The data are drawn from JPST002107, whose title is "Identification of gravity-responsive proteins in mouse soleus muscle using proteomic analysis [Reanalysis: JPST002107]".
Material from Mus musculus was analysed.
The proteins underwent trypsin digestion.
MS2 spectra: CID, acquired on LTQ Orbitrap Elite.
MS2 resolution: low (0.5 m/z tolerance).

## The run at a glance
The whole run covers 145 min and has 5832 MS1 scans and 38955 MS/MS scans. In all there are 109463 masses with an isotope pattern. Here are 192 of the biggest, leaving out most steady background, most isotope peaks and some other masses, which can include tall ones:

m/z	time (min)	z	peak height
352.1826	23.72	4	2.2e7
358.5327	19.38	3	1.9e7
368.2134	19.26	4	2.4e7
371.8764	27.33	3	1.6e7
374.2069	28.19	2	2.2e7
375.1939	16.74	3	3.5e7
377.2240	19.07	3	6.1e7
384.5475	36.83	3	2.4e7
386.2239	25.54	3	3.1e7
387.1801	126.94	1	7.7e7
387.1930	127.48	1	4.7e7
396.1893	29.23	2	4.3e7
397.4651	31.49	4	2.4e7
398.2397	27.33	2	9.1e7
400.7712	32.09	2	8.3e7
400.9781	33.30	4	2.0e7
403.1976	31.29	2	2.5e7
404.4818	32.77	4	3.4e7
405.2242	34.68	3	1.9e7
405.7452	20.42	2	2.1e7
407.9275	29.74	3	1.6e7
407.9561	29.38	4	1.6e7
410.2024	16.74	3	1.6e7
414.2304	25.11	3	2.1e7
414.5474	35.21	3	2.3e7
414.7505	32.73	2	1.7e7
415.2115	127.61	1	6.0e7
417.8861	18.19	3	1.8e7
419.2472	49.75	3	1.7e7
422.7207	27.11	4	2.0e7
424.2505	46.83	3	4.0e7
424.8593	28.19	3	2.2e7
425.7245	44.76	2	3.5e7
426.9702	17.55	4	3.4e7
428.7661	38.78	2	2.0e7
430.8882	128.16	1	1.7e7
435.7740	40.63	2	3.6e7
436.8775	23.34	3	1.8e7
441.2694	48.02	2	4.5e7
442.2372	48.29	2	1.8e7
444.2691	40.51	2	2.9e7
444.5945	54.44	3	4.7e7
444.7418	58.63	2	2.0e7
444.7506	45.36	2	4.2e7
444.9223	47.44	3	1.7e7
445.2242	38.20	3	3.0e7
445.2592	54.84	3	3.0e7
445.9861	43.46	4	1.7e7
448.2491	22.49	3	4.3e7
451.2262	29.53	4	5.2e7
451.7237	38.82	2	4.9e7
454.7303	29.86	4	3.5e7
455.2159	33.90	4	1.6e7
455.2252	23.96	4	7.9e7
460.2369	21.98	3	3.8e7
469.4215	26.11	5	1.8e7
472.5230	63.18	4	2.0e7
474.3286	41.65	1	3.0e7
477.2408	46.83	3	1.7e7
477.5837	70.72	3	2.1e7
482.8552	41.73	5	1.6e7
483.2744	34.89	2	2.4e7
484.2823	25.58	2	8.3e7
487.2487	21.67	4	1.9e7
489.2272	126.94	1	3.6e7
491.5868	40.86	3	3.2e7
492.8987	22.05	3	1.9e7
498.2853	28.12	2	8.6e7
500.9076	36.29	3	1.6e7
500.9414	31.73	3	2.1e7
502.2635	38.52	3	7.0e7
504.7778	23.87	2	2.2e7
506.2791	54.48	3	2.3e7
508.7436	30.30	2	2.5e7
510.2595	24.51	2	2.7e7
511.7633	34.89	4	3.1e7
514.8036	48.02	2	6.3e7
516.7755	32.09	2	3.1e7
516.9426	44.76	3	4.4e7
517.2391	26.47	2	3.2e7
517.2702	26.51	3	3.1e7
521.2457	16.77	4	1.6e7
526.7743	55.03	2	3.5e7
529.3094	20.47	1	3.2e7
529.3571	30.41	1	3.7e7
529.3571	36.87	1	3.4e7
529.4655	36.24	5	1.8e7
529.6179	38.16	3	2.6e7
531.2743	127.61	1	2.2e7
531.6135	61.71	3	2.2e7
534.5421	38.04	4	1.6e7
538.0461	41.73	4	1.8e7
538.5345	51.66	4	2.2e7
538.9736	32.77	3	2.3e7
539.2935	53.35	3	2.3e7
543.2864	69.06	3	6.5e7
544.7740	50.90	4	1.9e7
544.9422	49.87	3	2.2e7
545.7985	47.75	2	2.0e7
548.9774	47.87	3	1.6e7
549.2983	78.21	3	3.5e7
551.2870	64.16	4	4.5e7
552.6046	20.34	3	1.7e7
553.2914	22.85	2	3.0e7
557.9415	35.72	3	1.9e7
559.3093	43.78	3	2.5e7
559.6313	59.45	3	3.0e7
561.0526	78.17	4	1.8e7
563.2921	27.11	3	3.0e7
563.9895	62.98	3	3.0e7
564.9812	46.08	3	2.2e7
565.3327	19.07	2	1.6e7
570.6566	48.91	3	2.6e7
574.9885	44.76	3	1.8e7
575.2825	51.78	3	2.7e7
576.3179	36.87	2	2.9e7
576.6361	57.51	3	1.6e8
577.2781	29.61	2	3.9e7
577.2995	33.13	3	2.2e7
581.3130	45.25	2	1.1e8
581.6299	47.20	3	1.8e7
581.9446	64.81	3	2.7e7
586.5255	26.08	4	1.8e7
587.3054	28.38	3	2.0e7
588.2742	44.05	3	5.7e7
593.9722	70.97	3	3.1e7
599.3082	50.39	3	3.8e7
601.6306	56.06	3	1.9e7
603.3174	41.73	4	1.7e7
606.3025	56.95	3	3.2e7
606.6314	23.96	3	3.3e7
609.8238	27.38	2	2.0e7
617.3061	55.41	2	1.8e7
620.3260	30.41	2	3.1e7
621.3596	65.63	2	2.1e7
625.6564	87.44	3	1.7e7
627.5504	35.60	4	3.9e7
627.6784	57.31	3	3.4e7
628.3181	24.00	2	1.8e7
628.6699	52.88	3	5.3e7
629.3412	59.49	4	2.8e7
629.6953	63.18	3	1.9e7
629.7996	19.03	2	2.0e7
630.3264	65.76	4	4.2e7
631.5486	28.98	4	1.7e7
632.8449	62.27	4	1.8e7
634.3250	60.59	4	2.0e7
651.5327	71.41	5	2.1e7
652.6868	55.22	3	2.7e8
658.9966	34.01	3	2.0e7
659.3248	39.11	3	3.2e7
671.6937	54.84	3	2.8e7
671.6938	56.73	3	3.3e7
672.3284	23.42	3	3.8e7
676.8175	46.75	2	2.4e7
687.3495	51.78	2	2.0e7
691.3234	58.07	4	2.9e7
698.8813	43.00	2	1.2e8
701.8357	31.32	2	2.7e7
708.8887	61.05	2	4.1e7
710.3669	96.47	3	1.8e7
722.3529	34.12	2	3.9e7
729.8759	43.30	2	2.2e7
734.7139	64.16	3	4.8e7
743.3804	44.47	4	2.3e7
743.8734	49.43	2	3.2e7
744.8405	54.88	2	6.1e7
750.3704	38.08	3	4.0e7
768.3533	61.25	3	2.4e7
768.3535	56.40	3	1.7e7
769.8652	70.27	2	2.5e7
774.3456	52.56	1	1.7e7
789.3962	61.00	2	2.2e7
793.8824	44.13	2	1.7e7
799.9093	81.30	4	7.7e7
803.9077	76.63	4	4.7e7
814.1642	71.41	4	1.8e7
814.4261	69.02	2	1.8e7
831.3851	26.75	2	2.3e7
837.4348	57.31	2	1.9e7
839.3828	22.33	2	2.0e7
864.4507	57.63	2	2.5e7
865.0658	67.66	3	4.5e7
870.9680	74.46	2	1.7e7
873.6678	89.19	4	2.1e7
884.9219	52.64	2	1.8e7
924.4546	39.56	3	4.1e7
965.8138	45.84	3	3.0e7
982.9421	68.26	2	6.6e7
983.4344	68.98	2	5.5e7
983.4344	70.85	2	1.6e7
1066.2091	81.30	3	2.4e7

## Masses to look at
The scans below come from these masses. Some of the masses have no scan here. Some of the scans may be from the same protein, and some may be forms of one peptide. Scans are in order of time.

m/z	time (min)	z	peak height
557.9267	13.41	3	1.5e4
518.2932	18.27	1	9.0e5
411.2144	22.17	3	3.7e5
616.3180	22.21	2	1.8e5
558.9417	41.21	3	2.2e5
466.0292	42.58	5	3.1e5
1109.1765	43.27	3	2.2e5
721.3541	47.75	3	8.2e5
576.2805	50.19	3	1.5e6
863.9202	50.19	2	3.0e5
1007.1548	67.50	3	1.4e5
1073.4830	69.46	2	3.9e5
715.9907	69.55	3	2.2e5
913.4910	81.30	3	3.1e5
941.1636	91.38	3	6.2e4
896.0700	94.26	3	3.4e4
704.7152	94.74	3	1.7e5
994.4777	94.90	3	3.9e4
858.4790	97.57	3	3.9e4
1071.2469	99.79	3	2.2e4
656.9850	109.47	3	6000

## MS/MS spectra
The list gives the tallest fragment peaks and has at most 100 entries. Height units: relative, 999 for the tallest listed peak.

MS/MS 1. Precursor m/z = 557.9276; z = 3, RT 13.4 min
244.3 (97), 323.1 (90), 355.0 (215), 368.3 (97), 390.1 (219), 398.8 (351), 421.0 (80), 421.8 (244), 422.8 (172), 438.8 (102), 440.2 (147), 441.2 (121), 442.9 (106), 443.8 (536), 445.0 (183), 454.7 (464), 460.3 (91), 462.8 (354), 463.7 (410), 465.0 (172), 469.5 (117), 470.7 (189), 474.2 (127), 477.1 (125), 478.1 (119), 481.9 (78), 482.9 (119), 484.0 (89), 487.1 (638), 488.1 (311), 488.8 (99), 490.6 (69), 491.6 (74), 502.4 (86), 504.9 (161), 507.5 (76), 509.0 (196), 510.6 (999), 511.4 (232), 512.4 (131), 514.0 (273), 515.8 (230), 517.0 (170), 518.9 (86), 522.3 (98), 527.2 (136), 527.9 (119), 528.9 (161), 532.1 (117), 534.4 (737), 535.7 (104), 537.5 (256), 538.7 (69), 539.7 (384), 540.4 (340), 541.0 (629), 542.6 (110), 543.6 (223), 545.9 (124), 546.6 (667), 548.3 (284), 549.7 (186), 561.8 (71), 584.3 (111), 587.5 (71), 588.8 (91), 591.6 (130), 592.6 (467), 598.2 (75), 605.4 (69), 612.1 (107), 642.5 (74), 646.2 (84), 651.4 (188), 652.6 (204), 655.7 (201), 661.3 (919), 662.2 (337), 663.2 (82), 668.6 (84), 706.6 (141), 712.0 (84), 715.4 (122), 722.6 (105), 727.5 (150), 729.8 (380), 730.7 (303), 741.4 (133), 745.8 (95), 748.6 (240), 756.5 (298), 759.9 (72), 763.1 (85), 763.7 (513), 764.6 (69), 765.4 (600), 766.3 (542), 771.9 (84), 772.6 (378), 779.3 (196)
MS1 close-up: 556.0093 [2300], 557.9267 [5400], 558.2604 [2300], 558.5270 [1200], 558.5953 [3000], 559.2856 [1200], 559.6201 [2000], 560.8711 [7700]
Candidate peptides: {"AAAHHYGAQC[+57.0215]DKTNK": 0.99}
Source protein: NADH dehydrogenase [ubiquinone] 1 alpha subcomplex subunit 8 (Ndufa8, Q9DCJ5)
Labelled peaks: b7 2+ = 355.0 | b9 2+ = 454.7 | y8 2+ = 482.9 | y12 3+ = 487.1 | b10 2+ or y14 3+ = 534.4 | y5-H2O = 587.5 | y10 2+ = 592.6 | y5 = 605.4 | b6 = 651.4 | y11 2+ = 661.3 | b13 2+ = 706.6 | y12 2+ = 729.8 | b14 2+ = 763.7 | y6 = 765.4 | b8 = 779.3

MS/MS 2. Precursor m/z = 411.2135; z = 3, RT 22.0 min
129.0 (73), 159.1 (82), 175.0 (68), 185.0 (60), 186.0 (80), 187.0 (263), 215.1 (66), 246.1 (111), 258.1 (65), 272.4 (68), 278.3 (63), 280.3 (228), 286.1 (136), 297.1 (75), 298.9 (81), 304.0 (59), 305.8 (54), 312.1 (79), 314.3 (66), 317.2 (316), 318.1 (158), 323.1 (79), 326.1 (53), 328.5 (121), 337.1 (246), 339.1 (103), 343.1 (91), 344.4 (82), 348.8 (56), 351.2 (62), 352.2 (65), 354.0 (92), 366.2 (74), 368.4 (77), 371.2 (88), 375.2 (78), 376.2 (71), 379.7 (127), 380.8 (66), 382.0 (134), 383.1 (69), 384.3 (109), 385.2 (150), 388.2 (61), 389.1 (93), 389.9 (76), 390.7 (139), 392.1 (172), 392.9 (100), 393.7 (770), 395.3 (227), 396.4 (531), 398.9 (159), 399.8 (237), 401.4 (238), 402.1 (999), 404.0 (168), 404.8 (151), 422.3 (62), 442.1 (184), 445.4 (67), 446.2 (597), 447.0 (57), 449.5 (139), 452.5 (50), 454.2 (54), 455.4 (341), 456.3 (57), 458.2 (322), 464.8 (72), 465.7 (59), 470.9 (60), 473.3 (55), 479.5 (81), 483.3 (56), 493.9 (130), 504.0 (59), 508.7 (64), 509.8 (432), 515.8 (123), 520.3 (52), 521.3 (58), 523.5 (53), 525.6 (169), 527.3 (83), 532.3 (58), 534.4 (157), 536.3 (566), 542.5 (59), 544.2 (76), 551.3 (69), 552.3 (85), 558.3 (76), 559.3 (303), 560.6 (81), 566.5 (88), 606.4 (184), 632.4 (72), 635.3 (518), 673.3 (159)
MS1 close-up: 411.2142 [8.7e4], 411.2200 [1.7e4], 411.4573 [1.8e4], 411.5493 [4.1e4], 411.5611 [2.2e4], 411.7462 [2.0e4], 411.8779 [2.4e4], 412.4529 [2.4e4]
Candidate peptides: {"SKEQAELEAAR": 0.90}
Source protein: Plectin (Plec, Q9QXS1)
Labelled peaks: y2 = 246.1 | y5 2+ = 280.3 | y3 = 317.2 | b6 2+ = 337.1 | b7 2+ = 393.7 | y4 = 446.2 | b8 2+ = 458.2 | b4 = 473.3 | b9 2+ = 493.9 | b5 = 544.2 | y5 = 559.3 | b6 = 673.3

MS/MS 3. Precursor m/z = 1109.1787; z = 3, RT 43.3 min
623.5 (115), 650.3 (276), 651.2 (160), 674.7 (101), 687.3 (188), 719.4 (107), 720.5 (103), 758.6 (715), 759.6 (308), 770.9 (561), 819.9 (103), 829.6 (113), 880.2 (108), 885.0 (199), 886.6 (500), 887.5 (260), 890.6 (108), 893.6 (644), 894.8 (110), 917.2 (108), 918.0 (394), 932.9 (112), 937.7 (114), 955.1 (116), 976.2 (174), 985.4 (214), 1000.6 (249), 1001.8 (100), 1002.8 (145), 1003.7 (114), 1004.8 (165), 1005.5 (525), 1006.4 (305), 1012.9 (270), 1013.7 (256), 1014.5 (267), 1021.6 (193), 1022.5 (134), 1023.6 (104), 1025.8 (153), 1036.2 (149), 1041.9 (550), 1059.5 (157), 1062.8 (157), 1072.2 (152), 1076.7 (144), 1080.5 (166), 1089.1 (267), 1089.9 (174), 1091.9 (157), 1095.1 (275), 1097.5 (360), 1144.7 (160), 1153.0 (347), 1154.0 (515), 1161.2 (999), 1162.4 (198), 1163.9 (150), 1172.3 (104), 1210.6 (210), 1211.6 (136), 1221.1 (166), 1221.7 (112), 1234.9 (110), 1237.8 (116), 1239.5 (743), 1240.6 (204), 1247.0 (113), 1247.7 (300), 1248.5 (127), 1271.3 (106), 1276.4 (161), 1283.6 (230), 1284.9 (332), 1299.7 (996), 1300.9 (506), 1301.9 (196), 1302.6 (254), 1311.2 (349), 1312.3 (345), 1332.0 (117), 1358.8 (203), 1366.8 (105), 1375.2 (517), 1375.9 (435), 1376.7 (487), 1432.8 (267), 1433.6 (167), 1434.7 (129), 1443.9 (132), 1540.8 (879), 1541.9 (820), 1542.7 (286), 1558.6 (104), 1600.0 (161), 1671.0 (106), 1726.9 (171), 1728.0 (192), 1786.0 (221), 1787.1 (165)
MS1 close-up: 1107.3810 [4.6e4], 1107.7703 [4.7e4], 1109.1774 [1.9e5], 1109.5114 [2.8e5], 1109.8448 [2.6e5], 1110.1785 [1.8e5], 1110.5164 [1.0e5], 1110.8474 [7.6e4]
Candidate peptides: {"GFSGLDGAKGDAGPAGP[+15.9949]KGEPGSP[+15.9949]GENGAP[+15.9949]GQMGPR": 0.50, "GFSGLDGAKGDAGP[+15.9949]AGPKGEPGSP[+15.9949]GENGAP[+15.9949]GQMGPR": 0.05, "GFSGLDGAKGDAGPAGP[+15.9949]KGEPGSP[+15.9949]GENGAPGQM[+15.9949]GPR": 0.05, "another sequence or form": 0.40}
Source protein: Collagen alpha-1(I) chain (Col1a1, P11087), if the peptide is right
Labelled peaks (first sequence): b8-H2O = 687.3 | y7 = 758.6 | y7 iso1 = 759.6 | y16 2+ = 770.9 | y8 = 829.6 | y9 = 886.6 | y9 iso1 = 887.5 | b10 = 890.6 | b20 2+ = 893.6 | y10 = 1000.6 | b11 = 1005.5 | b11 iso1 = 1006.4 | b12 = 1076.7 | y23 2+ = 1097.5 | y25 2+ = 1161.2 | b26 2+ = 1163.9 | y27 2+ = 1247.0 | b15-H2O = 1283.6 | b29 2+ = 1284.9 | y13 = 1299.7 | y28 2+ = 1311.2 | b16 = 1358.8 | y30 2+ = 1375.2 | y31 2+ = 1432.8 | y16 = 1540.8 | y16 iso1 = 1541.9 | b18 = 1600.0 | y18 = 1726.9 | y18 iso1 = 1728.0 | b20 = 1786.0 | b20 iso1 = 1787.1

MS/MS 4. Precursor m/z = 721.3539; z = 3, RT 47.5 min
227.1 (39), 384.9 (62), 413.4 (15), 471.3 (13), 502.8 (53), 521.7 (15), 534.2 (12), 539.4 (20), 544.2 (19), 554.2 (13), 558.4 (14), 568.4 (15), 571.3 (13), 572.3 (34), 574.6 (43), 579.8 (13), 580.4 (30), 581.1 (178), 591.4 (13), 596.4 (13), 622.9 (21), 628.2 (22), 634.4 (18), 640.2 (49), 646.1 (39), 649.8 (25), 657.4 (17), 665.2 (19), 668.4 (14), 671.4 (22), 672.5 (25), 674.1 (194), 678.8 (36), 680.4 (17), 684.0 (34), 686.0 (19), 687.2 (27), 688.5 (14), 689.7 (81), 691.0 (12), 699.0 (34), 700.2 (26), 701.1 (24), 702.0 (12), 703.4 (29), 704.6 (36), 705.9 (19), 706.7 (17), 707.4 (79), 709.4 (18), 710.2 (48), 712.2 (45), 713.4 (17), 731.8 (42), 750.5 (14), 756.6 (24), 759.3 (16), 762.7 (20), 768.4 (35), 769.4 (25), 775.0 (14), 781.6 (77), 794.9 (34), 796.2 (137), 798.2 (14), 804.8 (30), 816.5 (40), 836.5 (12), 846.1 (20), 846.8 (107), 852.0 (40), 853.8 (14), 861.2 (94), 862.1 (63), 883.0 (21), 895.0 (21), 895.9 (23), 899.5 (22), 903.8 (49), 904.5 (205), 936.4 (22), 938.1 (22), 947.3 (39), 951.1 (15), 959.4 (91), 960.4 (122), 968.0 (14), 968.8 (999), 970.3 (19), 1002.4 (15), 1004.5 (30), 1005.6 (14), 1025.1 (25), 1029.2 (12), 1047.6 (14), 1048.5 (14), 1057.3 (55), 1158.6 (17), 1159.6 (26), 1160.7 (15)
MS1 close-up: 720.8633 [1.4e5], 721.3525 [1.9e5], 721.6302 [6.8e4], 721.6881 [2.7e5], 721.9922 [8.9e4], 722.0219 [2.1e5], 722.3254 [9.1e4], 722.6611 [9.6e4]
Candidate peptides: {"LIEDTEDWRPR[+0.9840]TGTTQSR": 0.70, "LIEDTEDWRPRTGTTQ[+0.9840]SR": 0.10, "LIEDTEDWR[+0.9840]PRTGTTQSR": 0.05, "another sequence or form": 0.15}
Source protein: PDZ and LIM domain 5 (Pdlim5, Q9CRA2)
Labelled peaks (first sequence): b2 = 227.1 | y9 2+ = 502.8 | b5 = 572.3 | y10 2+ = 581.1 | y11 2+ = 674.1 | y13 2+ = 796.2 | b7 = 816.5 | y14 2+ = 846.8 | y16-H2O 2+ = 959.4 | y16 2+ = 968.8 | y9 = 1004.5 | y9 iso1 = 1005.6 | y17 2+ = 1025.1

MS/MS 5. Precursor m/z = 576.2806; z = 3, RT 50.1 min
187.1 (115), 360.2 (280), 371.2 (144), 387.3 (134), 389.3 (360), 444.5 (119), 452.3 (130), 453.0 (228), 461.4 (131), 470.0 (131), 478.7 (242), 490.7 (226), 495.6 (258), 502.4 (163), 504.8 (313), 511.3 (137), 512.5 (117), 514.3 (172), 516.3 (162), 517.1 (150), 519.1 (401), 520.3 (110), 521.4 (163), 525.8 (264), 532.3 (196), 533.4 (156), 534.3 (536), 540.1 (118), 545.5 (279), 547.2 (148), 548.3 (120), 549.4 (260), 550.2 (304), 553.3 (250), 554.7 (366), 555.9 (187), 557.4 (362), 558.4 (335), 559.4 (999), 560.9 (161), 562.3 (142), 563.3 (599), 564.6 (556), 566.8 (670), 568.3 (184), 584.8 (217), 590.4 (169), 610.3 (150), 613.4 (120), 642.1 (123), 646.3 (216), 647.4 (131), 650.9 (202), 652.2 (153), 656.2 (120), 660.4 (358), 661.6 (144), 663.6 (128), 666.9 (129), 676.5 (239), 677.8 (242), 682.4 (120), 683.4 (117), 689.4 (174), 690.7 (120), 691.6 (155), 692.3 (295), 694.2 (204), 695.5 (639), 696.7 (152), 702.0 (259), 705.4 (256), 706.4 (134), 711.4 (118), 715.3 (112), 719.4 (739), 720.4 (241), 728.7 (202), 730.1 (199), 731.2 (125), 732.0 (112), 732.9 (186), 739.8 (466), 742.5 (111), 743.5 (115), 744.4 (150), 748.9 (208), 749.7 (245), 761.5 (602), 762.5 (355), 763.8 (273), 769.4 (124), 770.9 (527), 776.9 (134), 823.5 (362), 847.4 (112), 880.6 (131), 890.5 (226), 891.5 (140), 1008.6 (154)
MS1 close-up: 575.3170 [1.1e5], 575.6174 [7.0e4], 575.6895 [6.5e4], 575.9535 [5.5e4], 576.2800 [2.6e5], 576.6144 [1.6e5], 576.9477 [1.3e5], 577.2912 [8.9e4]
Candidate peptides: {"GEMKITYGQC[+57.0215]GDVLR": 0.99}
Source protein: Myosin light chain 3 (Myl3, P09542) (or a close relative)
Labelled peaks: b2 = 187.1 | y3 = 387.3 | y8 2+ = 453.0 | y4 = 502.4 | b9 2+ = 504.8 | y9 2+ = 534.3 | y14 3+ = 557.4 | y5 or b5 = 559.4 | y10 2+ or b10 2+ = 584.8 | b11 2+ = 613.4 | b6 = 660.4 | y12 2+ = 705.4 | y6 = 719.4 | y13 2+ = 770.9 | b14 2+ = 776.9 | b7 = 823.5 | y7 = 847.4 | b9 = 1008.6

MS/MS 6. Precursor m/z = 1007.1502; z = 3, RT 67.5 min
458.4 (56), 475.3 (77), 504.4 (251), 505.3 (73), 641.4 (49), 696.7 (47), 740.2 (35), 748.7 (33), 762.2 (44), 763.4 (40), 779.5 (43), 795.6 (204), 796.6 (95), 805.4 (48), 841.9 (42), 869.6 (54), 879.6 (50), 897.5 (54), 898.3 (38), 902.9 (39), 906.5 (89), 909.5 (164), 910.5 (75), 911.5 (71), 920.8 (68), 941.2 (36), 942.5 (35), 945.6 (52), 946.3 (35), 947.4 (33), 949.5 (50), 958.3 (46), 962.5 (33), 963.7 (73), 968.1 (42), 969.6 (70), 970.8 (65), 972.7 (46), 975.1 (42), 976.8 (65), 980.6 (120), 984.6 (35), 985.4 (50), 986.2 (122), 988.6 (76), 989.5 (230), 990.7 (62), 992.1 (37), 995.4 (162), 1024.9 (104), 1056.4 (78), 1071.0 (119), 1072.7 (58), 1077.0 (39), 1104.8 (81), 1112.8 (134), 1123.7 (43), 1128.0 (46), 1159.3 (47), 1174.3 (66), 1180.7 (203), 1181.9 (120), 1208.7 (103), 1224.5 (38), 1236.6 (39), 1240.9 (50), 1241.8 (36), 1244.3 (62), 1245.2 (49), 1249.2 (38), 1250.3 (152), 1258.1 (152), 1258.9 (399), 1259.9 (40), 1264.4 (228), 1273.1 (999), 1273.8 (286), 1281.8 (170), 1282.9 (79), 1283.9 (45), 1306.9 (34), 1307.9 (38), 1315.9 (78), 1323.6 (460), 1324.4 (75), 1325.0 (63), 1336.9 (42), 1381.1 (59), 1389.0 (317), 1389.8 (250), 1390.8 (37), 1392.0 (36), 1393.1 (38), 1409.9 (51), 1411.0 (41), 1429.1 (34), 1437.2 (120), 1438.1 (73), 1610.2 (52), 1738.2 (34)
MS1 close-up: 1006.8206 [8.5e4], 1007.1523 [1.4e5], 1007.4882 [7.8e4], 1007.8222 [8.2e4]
Candidate peptides: {"NKMTPSGYTLDQC[+57.0215]IQ[+0.9840]TGVDNPGHPFIK": 0.50, "NKMTPSGYTLDQ[+0.9840]C[+57.0215]IQTGVDNPGHPFIK": 0.35, "NKMTPSGYTLDQC[+57.0215]IQTGVDN[+0.9840]PGHPFIK": 0.05}
Source protein: Creatine kinase S-type, mitochondrial (Ckmt2, Q6P8J7)
Labelled peaks (first sequence): b4 = 475.3 | y4 = 504.4 | y4 iso1 = 505.3 | y7 = 795.6 | y7 iso1 = 796.6 | b14 2+ = 805.4 | b8 = 879.6 | y16 2+ = 906.5 | y8 = 909.5 | y8 iso1 = 910.5 | b9-H2O = 962.5 | b9 = 980.6 | b18-H2O 2+ = 989.5 | y19 2+ = 1071.0 | y10 = 1123.7 | y11 = 1180.7 | y11 iso1 = 1181.9 | b11 = 1208.7 | b23 2+ = 1258.9 | y23-H2O 2+ = 1264.4 | y23 2+ = 1273.1 | y12 = 1281.8 | y12 iso1 = 1282.9 | y24 2+ = 1323.6 | y25 2+ = 1389.0 | b26 2+ = 1437.2

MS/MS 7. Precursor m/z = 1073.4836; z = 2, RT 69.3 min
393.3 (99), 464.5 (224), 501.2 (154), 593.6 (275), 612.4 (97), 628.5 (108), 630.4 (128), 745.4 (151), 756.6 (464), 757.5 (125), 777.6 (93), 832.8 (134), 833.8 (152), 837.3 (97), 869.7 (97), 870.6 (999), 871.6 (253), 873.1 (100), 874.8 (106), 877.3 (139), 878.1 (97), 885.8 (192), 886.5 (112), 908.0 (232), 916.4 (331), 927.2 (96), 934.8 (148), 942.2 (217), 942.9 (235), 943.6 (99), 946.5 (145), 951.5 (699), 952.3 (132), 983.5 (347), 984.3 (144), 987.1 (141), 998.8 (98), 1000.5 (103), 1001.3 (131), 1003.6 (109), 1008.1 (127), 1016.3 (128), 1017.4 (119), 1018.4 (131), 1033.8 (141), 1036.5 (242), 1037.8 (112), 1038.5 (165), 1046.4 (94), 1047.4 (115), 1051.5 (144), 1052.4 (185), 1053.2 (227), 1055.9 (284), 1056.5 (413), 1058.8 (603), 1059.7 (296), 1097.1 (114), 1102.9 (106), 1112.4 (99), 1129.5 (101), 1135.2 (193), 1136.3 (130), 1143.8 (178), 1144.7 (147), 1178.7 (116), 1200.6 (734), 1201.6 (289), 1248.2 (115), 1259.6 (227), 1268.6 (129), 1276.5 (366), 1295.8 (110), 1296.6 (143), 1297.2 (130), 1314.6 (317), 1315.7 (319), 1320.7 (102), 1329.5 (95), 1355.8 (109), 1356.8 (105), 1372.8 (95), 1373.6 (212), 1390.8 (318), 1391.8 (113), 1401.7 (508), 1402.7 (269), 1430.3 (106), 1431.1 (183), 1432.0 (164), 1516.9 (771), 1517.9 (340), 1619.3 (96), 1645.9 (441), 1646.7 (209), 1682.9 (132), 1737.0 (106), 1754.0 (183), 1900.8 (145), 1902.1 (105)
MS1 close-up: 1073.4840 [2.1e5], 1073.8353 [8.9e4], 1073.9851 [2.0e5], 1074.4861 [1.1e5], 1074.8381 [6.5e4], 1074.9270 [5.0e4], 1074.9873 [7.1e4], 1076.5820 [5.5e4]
Candidate peptides: {"LMAGQEDSNGC[+57.0215]INYEAFVK": 0.99}
Source protein: Myosin light chain 3 (Myl3, P09542)
Labelled peaks: y3 = 393.3 | y4 = 464.5 | y5 = 593.6 | b6-H2O = 612.4 | b6 = 630.4 | b7 = 745.4 | y6 = 756.6 | y6 iso1 = 757.5 | y7 = 870.6 | y7 iso1 = 871.6 | y16 2+ = 916.4 | b9 = 946.5 | y17 2+ = 951.5 | y8 = 983.5 | y8 iso1 = 984.3 | b10 = 1003.6 | y9 = 1143.8 | y9 iso1 = 1144.7 | y10 = 1200.6 | y10 iso1 = 1201.6 | b12-NH3 = 1259.6 | b12 = 1276.5 | y11 = 1314.6 | y11 iso1 = 1315.7 | b13-H2O = 1372.8 | b13-NH3 = 1373.6 | b13 = 1390.8 | b13 iso1 = 1391.8 | y12 = 1401.7 | y12 iso1 = 1402.7 | y13 = 1516.9 | y13 iso1 = 1517.9 | y14 = 1645.9 | b15 = 1682.9 | b16 = 1754.0 | b17 = 1900.8 | y17 = 1902.1

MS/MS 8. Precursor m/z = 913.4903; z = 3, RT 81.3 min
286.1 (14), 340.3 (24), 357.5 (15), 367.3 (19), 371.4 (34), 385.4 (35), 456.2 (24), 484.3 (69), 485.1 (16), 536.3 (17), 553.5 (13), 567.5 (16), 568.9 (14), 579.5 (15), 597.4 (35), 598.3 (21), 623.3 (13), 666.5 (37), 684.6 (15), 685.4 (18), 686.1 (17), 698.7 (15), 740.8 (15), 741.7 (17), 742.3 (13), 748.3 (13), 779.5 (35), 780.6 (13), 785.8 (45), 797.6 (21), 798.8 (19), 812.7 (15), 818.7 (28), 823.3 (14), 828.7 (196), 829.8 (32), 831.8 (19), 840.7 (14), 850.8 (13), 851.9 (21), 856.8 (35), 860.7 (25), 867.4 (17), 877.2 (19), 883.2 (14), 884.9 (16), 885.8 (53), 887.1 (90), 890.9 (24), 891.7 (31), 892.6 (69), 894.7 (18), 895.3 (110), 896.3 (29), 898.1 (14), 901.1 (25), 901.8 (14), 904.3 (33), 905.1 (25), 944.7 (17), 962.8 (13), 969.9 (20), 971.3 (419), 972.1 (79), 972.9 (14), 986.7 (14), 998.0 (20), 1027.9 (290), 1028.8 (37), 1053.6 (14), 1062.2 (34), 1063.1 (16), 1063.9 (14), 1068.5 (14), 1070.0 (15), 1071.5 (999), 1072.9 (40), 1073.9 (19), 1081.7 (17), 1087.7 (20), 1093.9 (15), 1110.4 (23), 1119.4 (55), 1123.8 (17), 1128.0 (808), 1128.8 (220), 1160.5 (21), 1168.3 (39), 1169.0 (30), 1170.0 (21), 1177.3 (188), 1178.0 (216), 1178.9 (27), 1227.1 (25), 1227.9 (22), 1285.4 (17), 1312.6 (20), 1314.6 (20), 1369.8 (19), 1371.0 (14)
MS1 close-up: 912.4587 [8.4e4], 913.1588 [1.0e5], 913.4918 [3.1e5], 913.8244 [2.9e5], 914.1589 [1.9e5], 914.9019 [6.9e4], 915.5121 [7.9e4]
Candidate peptides: {"IGDVVLSIDGISAQGMTHLEAQN[+0.9840]KIK": 0.45, "IGDVVLSIDGISAQGMTHLEAQ[+0.9840]NKIK": 0.30, "IGDVVLSIDGISAQGMTHLEAQNKIK at M+1": 0.10, "another sequence or form": 0.15}
Source protein: PDZ and LIM domain 5 (Pdlim5, Q9CRA2)
Labelled peaks (first sequence): y3-NH3 = 371.4 | b4 = 385.4 | b5 = 484.3 | b5 iso1 = 485.1 | b6 = 597.4 | b7-H2O = 666.5 | b8 = 797.6 | y16 2+ = 885.8 | y18 2+ = 971.3 | y19 2+ = 1027.9 | y20 2+ = 1071.5 | y21 2+ = 1128.0 | y22 2+ = 1178.0

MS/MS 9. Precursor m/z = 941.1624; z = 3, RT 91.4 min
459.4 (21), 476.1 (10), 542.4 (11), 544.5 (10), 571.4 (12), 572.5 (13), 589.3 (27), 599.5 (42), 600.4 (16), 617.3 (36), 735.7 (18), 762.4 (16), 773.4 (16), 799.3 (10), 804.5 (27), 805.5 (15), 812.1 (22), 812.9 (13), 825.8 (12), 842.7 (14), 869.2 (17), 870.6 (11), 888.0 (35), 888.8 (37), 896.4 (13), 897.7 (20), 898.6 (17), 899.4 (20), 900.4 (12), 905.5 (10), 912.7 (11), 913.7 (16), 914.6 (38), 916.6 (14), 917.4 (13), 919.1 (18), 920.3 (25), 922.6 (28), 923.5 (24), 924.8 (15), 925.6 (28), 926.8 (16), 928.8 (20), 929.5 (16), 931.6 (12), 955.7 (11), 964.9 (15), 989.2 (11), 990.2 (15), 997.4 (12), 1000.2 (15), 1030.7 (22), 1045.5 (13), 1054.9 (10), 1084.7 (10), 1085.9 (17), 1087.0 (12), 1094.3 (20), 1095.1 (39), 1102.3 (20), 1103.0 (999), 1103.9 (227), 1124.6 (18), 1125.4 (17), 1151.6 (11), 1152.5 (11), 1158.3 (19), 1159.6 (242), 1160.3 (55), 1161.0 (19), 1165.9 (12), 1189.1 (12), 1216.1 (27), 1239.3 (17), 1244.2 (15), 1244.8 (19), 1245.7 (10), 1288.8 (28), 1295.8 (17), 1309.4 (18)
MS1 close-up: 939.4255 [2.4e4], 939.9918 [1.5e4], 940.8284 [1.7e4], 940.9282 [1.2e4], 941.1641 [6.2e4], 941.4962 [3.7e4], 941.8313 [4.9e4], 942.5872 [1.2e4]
Candidate peptides: unidentified

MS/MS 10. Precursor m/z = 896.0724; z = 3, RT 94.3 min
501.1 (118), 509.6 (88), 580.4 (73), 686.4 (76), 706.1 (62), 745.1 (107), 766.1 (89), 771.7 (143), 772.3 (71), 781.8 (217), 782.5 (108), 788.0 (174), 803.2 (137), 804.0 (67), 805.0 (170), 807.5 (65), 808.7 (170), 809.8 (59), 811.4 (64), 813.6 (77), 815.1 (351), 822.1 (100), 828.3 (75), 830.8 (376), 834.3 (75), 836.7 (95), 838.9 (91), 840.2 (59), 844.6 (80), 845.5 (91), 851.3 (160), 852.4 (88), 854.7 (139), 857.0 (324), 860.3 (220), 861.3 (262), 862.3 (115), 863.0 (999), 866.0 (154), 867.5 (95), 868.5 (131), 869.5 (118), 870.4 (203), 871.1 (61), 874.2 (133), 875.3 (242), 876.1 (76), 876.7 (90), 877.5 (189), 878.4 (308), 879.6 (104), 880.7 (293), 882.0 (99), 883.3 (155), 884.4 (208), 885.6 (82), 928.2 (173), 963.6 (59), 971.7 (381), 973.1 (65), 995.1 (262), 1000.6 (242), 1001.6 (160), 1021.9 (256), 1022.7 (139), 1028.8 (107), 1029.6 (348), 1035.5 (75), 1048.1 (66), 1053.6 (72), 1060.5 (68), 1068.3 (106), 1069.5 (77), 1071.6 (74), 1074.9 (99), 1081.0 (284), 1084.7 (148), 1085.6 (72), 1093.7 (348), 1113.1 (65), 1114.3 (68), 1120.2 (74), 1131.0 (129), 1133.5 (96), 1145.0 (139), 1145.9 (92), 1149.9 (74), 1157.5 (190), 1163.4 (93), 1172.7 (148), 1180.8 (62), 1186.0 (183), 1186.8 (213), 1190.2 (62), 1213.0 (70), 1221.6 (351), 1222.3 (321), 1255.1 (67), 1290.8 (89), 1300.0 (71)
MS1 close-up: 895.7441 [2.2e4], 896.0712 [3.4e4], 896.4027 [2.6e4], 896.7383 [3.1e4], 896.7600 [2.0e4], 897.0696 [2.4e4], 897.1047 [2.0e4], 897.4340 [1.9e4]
Candidate peptides: {"LMAGQEDSN[+0.9840]GC[+57.0215]INYEAFVKHIMAS": 0.75, "LMAGQEDSNGC[+57.0215]IN[+0.9840]YEAFVKHIMAS": 0.20}
Source protein: Myosin light chain 3 (Myl3, P09542)
Labelled peaks (first sequence): y6 = 686.4 | y22 3+ = 815.1 | y15 2+ = 870.4 | y16 2+ = 928.2 | y17 2+ = 971.7 | y19 2+ = 1093.7 | b20 2+ = 1133.5 | y20 2+ = 1157.5 | y21 2+ = 1186.0 | b21 2+ = 1190.2 | y22 2+ = 1221.6

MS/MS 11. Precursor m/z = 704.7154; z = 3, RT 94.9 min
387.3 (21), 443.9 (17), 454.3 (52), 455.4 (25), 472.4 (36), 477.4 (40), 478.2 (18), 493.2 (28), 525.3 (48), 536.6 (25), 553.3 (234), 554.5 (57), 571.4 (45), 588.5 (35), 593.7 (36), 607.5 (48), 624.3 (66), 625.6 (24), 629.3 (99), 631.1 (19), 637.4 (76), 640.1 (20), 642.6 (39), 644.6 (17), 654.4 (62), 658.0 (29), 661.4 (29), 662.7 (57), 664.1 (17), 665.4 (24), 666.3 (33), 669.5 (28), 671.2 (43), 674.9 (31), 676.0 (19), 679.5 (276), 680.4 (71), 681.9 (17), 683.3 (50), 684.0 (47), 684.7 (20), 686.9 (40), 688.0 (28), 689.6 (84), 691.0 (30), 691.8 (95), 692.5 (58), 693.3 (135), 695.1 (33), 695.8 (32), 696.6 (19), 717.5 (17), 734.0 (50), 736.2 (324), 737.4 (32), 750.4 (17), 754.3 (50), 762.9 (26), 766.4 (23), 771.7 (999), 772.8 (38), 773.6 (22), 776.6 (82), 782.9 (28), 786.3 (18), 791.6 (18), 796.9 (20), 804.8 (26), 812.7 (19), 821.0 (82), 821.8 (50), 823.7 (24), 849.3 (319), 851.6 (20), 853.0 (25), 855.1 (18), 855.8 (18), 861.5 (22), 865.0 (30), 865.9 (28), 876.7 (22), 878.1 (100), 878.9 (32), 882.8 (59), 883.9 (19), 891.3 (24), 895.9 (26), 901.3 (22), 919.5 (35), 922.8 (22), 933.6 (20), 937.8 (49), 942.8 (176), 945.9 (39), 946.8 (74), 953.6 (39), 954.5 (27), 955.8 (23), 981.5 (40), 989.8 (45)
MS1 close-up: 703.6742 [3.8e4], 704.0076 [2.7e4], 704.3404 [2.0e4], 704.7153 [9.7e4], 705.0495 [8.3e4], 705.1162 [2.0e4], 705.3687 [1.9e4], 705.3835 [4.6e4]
Candidate peptides: {"EVENVAITALEGLK[+57.0215]GDLAGR": 0.60, "EVENVAITALEGLKGD[+57.0215]LAGR": 0.10, "another sequence or form": 0.30}
Source protein: Creatine kinase S-type, mitochondrial (Ckmt2, Q6P8J7), if the peptide is right
Labelled peaks (first sequence): b5-H2O = 553.3 | b5-H2O iso1 = 554.5 | y12 2+ = 629.3 | y13 2+ = 679.5 | y14 2+ = 736.2 | y15 2+ = 771.7 | y16 2+ = 821.0 | b16 2+ = 849.3 | y17 2+ = 878.1 | y18 2+ = 942.8

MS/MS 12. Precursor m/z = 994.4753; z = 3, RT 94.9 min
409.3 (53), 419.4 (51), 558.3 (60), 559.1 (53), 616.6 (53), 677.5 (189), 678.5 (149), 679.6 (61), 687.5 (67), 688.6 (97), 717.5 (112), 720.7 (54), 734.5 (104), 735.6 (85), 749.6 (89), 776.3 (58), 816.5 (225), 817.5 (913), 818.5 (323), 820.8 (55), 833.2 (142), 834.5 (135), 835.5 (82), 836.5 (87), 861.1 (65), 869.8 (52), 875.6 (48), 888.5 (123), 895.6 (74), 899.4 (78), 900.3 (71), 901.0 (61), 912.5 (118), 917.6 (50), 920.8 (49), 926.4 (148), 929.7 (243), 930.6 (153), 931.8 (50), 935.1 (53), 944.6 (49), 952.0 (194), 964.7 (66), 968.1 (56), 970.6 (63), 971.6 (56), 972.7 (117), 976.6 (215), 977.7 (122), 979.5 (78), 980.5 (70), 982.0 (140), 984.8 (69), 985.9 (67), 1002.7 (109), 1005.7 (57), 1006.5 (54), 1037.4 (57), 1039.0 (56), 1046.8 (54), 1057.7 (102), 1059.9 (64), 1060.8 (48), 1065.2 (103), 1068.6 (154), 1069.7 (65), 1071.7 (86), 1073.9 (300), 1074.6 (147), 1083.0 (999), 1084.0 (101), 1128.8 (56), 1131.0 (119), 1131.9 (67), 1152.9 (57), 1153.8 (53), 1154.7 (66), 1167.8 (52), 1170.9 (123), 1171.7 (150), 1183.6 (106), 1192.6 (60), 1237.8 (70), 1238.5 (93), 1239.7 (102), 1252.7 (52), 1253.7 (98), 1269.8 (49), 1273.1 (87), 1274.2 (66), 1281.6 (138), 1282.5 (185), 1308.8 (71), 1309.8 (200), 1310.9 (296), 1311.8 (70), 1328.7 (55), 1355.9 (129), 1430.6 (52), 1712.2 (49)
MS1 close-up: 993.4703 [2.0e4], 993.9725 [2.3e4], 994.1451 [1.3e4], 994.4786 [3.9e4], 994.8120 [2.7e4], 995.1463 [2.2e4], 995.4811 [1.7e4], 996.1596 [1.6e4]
Candidate peptides: {"VDHFVQWGVDN[+0.9840]YNYLQNAPPGFFPR": 0.40, "VDHFVQWGVDNYN[+0.9840]YLQNAPPGFFPR": 0.40, "VDHFVQWGVDNYNYLQNAPPGFFPR at M+1": 0.05, "VDHFVQ[+0.9840]WGVDNYNYLQNAPPGFFPR": 0.05}
Source protein: MICOS complex subunit Mic26 (Apoo, Q9DCZ4)
Labelled peaks (first sequence): y7 2+ = 409.3 | y3 = 419.4 | y7 = 817.5 | y7 iso1 = 818.5 | y8 = 888.5 | b7 = 912.5 | b15 2+ = 926.4 | y9 = 1002.7 | b9 = 1068.6 | b9 iso1 = 1069.7 | b18-H2O 2+ = 1073.9 | b18 2+ = 1083.0 | y19 2+ = 1128.8 | b10 = 1183.6 | y20 2+ = 1192.6 | b22-H2O 2+ = 1273.1 | b11-NH3 = 1281.6 | b22 2+ = 1282.5 | b23 2+ = 1355.9

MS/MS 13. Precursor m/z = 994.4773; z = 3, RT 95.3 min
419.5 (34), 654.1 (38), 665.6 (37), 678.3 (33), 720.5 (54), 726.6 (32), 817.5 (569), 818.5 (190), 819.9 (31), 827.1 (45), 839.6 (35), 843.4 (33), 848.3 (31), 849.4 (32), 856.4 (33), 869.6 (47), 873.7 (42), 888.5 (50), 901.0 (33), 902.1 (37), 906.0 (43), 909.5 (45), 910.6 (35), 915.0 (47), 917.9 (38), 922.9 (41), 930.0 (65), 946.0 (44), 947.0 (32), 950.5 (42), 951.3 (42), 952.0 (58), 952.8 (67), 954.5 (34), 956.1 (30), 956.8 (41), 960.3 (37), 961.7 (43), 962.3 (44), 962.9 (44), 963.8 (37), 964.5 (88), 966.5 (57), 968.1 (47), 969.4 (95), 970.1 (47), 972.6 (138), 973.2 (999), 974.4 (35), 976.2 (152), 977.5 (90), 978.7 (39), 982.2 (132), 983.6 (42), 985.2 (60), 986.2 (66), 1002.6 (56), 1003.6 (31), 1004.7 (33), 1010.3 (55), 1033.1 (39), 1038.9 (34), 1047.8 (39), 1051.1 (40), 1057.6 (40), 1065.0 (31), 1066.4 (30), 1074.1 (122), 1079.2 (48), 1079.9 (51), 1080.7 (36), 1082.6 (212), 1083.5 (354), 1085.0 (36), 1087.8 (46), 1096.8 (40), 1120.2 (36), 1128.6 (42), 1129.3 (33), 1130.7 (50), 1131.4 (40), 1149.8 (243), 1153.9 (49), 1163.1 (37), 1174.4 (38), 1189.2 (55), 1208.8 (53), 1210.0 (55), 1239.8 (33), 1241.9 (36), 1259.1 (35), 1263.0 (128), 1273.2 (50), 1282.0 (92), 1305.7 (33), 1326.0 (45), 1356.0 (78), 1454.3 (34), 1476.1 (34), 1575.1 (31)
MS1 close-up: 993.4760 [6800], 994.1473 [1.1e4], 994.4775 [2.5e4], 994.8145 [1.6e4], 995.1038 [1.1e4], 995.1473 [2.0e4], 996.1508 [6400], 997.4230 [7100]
Candidate peptides: {"VDHFVQWGVDNYNYLQNAPPGFFPR at M+1": 0.60, "VDHFVQWGVDNYN[+0.9840]YLQNAPPGFFPR": 0.15, "VDHFVQWGVDN[+0.9840]YNYLQNAPPGFFPR": 0.10, "another sequence or form": 0.15}
Source protein: MICOS complex subunit Mic26 (Apoo, Q9DCZ4), if the peptide is right
Labelled peaks (first sequence): y6 = 720.5 | y7 = 817.5 | y7 iso1 = 818.5 | y8 = 888.5 | b8 = 969.4 | y9 = 1002.6 | y9 iso1 = 1003.6 | b18 2+ = 1082.6 | y10 = 1130.7 | b22 2+ = 1282.0

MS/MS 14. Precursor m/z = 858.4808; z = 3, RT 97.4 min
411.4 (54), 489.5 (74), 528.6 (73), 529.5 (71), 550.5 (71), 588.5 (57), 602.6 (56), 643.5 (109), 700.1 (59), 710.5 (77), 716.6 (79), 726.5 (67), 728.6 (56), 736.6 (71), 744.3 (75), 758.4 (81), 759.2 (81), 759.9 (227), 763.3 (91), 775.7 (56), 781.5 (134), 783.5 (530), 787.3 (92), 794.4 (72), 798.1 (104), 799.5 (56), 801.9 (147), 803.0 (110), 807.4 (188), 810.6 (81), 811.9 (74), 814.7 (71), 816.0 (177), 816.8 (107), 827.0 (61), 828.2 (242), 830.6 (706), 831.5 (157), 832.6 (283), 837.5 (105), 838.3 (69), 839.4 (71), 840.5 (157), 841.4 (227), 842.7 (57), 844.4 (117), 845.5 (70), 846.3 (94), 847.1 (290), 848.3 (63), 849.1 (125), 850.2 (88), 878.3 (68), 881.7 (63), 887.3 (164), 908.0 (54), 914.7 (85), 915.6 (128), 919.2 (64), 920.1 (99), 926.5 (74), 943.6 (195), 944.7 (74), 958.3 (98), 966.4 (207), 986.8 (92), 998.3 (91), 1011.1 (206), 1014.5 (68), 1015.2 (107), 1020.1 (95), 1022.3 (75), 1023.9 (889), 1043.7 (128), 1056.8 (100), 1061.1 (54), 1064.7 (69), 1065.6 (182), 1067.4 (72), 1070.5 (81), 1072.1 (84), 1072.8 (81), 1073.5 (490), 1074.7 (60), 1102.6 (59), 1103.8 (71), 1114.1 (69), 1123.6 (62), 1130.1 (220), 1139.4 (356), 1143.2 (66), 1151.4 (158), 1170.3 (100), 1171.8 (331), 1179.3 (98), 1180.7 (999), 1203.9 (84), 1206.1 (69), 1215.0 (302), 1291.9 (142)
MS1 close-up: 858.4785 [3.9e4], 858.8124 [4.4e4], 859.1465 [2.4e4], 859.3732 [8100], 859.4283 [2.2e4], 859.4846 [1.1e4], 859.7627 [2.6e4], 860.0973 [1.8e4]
Candidate peptides: {"TLTLVDTGIGMTKADLINNLGTIAK": 0.75, "TLTIVDTGIGMTKADLINNLGTIAK": 0.25}
Source protein: Heat shock protein HSP 90-beta (Hsp90ab1, P11499) (or a close relative)
Labelled peaks (first sequence): b4-H2O = 411.4 | y5 = 489.5 | b5 = 528.6 | b6 = 643.5 | y7 = 716.6 | b7-H2O = 726.5 | y14 2+ = 736.6 | b8-H2O = 783.5 | b16 2+ = 816.0 | y8 = 830.6 | y8 iso1 = 831.5 | y17 2+ = 887.3 | b9 = 914.7 | y18 2+ = 915.6 | y9 = 943.6 | y9 iso1 = 944.7 | y19 2+ = 966.4 | b19 2+ = 986.8 | y20 2+ = 1023.9 | y10 = 1056.8 | b21 2+ = 1072.1 | y21 2+ = 1073.5 | b11 = 1102.6 | y22 2+ = 1130.1 | y11 = 1171.8

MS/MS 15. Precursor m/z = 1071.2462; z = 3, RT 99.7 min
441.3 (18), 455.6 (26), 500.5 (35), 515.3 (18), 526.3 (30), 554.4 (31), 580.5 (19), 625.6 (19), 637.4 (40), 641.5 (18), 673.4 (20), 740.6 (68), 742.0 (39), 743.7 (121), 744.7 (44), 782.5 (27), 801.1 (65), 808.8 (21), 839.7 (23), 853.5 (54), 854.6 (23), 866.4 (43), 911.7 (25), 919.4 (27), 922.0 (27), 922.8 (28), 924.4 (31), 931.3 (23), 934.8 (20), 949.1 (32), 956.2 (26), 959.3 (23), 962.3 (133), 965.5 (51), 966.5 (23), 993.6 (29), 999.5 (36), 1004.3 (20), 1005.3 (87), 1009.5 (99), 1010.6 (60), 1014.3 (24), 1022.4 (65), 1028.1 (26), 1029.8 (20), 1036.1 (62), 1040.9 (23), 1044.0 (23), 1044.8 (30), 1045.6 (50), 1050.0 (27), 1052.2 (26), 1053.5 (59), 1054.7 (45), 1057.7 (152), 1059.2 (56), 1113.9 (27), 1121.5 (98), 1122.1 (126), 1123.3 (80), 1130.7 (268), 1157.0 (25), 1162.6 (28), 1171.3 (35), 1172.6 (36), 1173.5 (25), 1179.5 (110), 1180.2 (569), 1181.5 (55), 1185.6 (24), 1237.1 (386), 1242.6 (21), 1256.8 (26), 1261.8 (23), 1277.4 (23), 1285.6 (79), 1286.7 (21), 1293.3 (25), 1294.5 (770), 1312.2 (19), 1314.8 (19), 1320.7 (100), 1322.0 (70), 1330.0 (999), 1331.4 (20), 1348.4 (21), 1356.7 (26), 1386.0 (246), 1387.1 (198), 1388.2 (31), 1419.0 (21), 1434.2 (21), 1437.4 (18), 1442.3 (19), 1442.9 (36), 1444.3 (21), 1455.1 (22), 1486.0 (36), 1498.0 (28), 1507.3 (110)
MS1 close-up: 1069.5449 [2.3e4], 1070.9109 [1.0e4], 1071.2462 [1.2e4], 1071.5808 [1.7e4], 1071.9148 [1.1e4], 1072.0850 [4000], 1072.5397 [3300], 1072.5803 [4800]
Candidate peptides: {"VVELLADIVQN[+0.9840]SSLEDSQIEKERDVILR": 0.55, "VVELLADIVQ[+0.9840]NSSLEDSQIEKERDVILR": 0.20, "VVELLADIVQNSSLEDSQ[+0.9840]IEKERDVILR": 0.05, "another sequence or form": 0.20}
Source protein: Cytochrome b-c1 complex subunit 1, mitochondrial (Uqcrc1, Q9CZ13)
Labelled peaks (first sequence): b4 = 441.3 | y4 = 500.5 | b5 = 554.4 | y12 2+ = 743.7 | b8 = 853.5 | b8 iso1 = 854.6 | y25 3+ or b18-H2O 2+ = 962.3 | y26 3+ = 1005.3 | y17 2+ = 1009.5 | y18-H2O 2+ = 1057.7 | y19-H2O 2+ = 1121.5 | y19 2+ = 1130.7 | y20 2+ = 1180.2 | y21 2+ = 1237.1 | y22 2+ = 1294.5 | y23-H2O 2+ = 1320.7 | y23 2+ = 1330.0 | y24 2+ = 1386.0 | y25 2+ = 1442.9 | y12 = 1486.0 | y26 2+ = 1507.3

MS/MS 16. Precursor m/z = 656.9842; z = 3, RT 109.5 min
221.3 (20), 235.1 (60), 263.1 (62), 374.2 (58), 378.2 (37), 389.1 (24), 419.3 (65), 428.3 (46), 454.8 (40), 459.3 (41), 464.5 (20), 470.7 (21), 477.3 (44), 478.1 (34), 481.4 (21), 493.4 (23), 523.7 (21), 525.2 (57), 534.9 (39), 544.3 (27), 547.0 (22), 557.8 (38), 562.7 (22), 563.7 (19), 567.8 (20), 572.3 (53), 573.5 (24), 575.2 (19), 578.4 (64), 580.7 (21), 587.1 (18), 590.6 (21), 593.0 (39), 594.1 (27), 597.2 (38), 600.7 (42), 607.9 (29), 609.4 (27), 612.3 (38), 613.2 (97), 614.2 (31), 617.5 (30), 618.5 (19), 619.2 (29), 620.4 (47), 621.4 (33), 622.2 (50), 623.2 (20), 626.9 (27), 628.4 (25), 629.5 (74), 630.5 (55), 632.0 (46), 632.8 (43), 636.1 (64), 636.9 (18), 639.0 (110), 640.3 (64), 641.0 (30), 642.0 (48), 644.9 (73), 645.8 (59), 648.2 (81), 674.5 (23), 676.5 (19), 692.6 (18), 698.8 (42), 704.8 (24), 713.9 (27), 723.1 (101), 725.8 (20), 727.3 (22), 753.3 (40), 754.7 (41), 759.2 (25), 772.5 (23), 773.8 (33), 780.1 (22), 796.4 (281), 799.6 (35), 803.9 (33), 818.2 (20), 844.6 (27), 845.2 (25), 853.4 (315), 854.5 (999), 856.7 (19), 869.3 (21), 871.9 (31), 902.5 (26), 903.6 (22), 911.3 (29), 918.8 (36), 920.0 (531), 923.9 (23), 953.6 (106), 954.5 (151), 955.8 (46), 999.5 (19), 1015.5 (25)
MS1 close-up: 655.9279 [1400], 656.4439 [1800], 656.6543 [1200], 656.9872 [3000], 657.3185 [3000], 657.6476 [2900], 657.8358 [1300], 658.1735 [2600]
Candidate peptides: no confident match

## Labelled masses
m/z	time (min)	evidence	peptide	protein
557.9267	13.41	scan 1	AAAHHYGAQC[+57.0215]DKTNK	Ndufa8
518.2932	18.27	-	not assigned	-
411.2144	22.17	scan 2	SKEQAELEAAR	Plec
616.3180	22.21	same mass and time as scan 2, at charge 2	SKEQAELEAAR	Plec
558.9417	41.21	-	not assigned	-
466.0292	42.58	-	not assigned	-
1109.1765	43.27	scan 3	GFSGLDGAKGDAGPAGP[+15.9949]KGEPGSP[+15.9949]GENGAP[+15.9949]GQMGPR (uncertain)	Col1a1, if the peptide is right
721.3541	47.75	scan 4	LIEDTEDWRPR[+0.9840]TGTTQSR (site uncertain)	Pdlim5
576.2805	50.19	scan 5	GEMKITYGQC[+57.0215]GDVLR	Myl3 (or a close relative)
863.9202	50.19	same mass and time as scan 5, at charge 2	GEMKITYGQC[+57.0215]GDVLR	Myl3 (or a close relative)
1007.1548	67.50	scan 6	NKMTPSGYTLDQC[+57.0215]IQ[+0.9840]TGVDNPGHPFIK (site uncertain)	Ckmt2
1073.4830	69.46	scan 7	LMAGQEDSNGC[+57.0215]INYEAFVK	Myl3
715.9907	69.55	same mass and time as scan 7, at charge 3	LMAGQEDSNGC[+57.0215]INYEAFVK	Myl3
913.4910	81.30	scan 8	IGDVVLSIDGISAQGMTHLEAQN[+0.9840]KIK (modification uncertain)	Pdlim5
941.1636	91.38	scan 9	not assigned	-
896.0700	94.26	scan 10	LMAGQEDSN[+0.9840]GC[+57.0215]INYEAFVKHIMAS (site uncertain)	Myl3
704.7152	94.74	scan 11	EVENVAITALEGLK[+57.0215]GDLAGR (uncertain)	Ckmt2, if the peptide is right
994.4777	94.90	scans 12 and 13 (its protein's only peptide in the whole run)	VDHFVQWGVDNYNYLQNAPPGFFPR at M+1 (uncertain)	Apoo, if the peptide is right (rests on one peptide)
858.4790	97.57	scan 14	TLTLVDTGIGMTKADLINNLGTIAK (I or L uncertain)	Hsp90ab1 (or a close relative)
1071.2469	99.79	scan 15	VVELLADIVQN[+0.9840]SSLEDSQIEKERDVILR (site uncertain)	Uqcrc1
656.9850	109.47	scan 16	not assigned	-

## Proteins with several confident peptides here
- Scans 4 and 8: 2 peptides of PDZ and LIM domain 5 (Pdlim5, Q9CRA2). These scans cover residues 46-71 and 141-158 of its 214 residues.
- Scans 5, 7 and 10: 3 peptides of Myosin light chain 3 (Myl3, P09542). These scans cover residues 76-90 and 181-204 of its 204 residues. 1 of the peptides could also come from a close relative.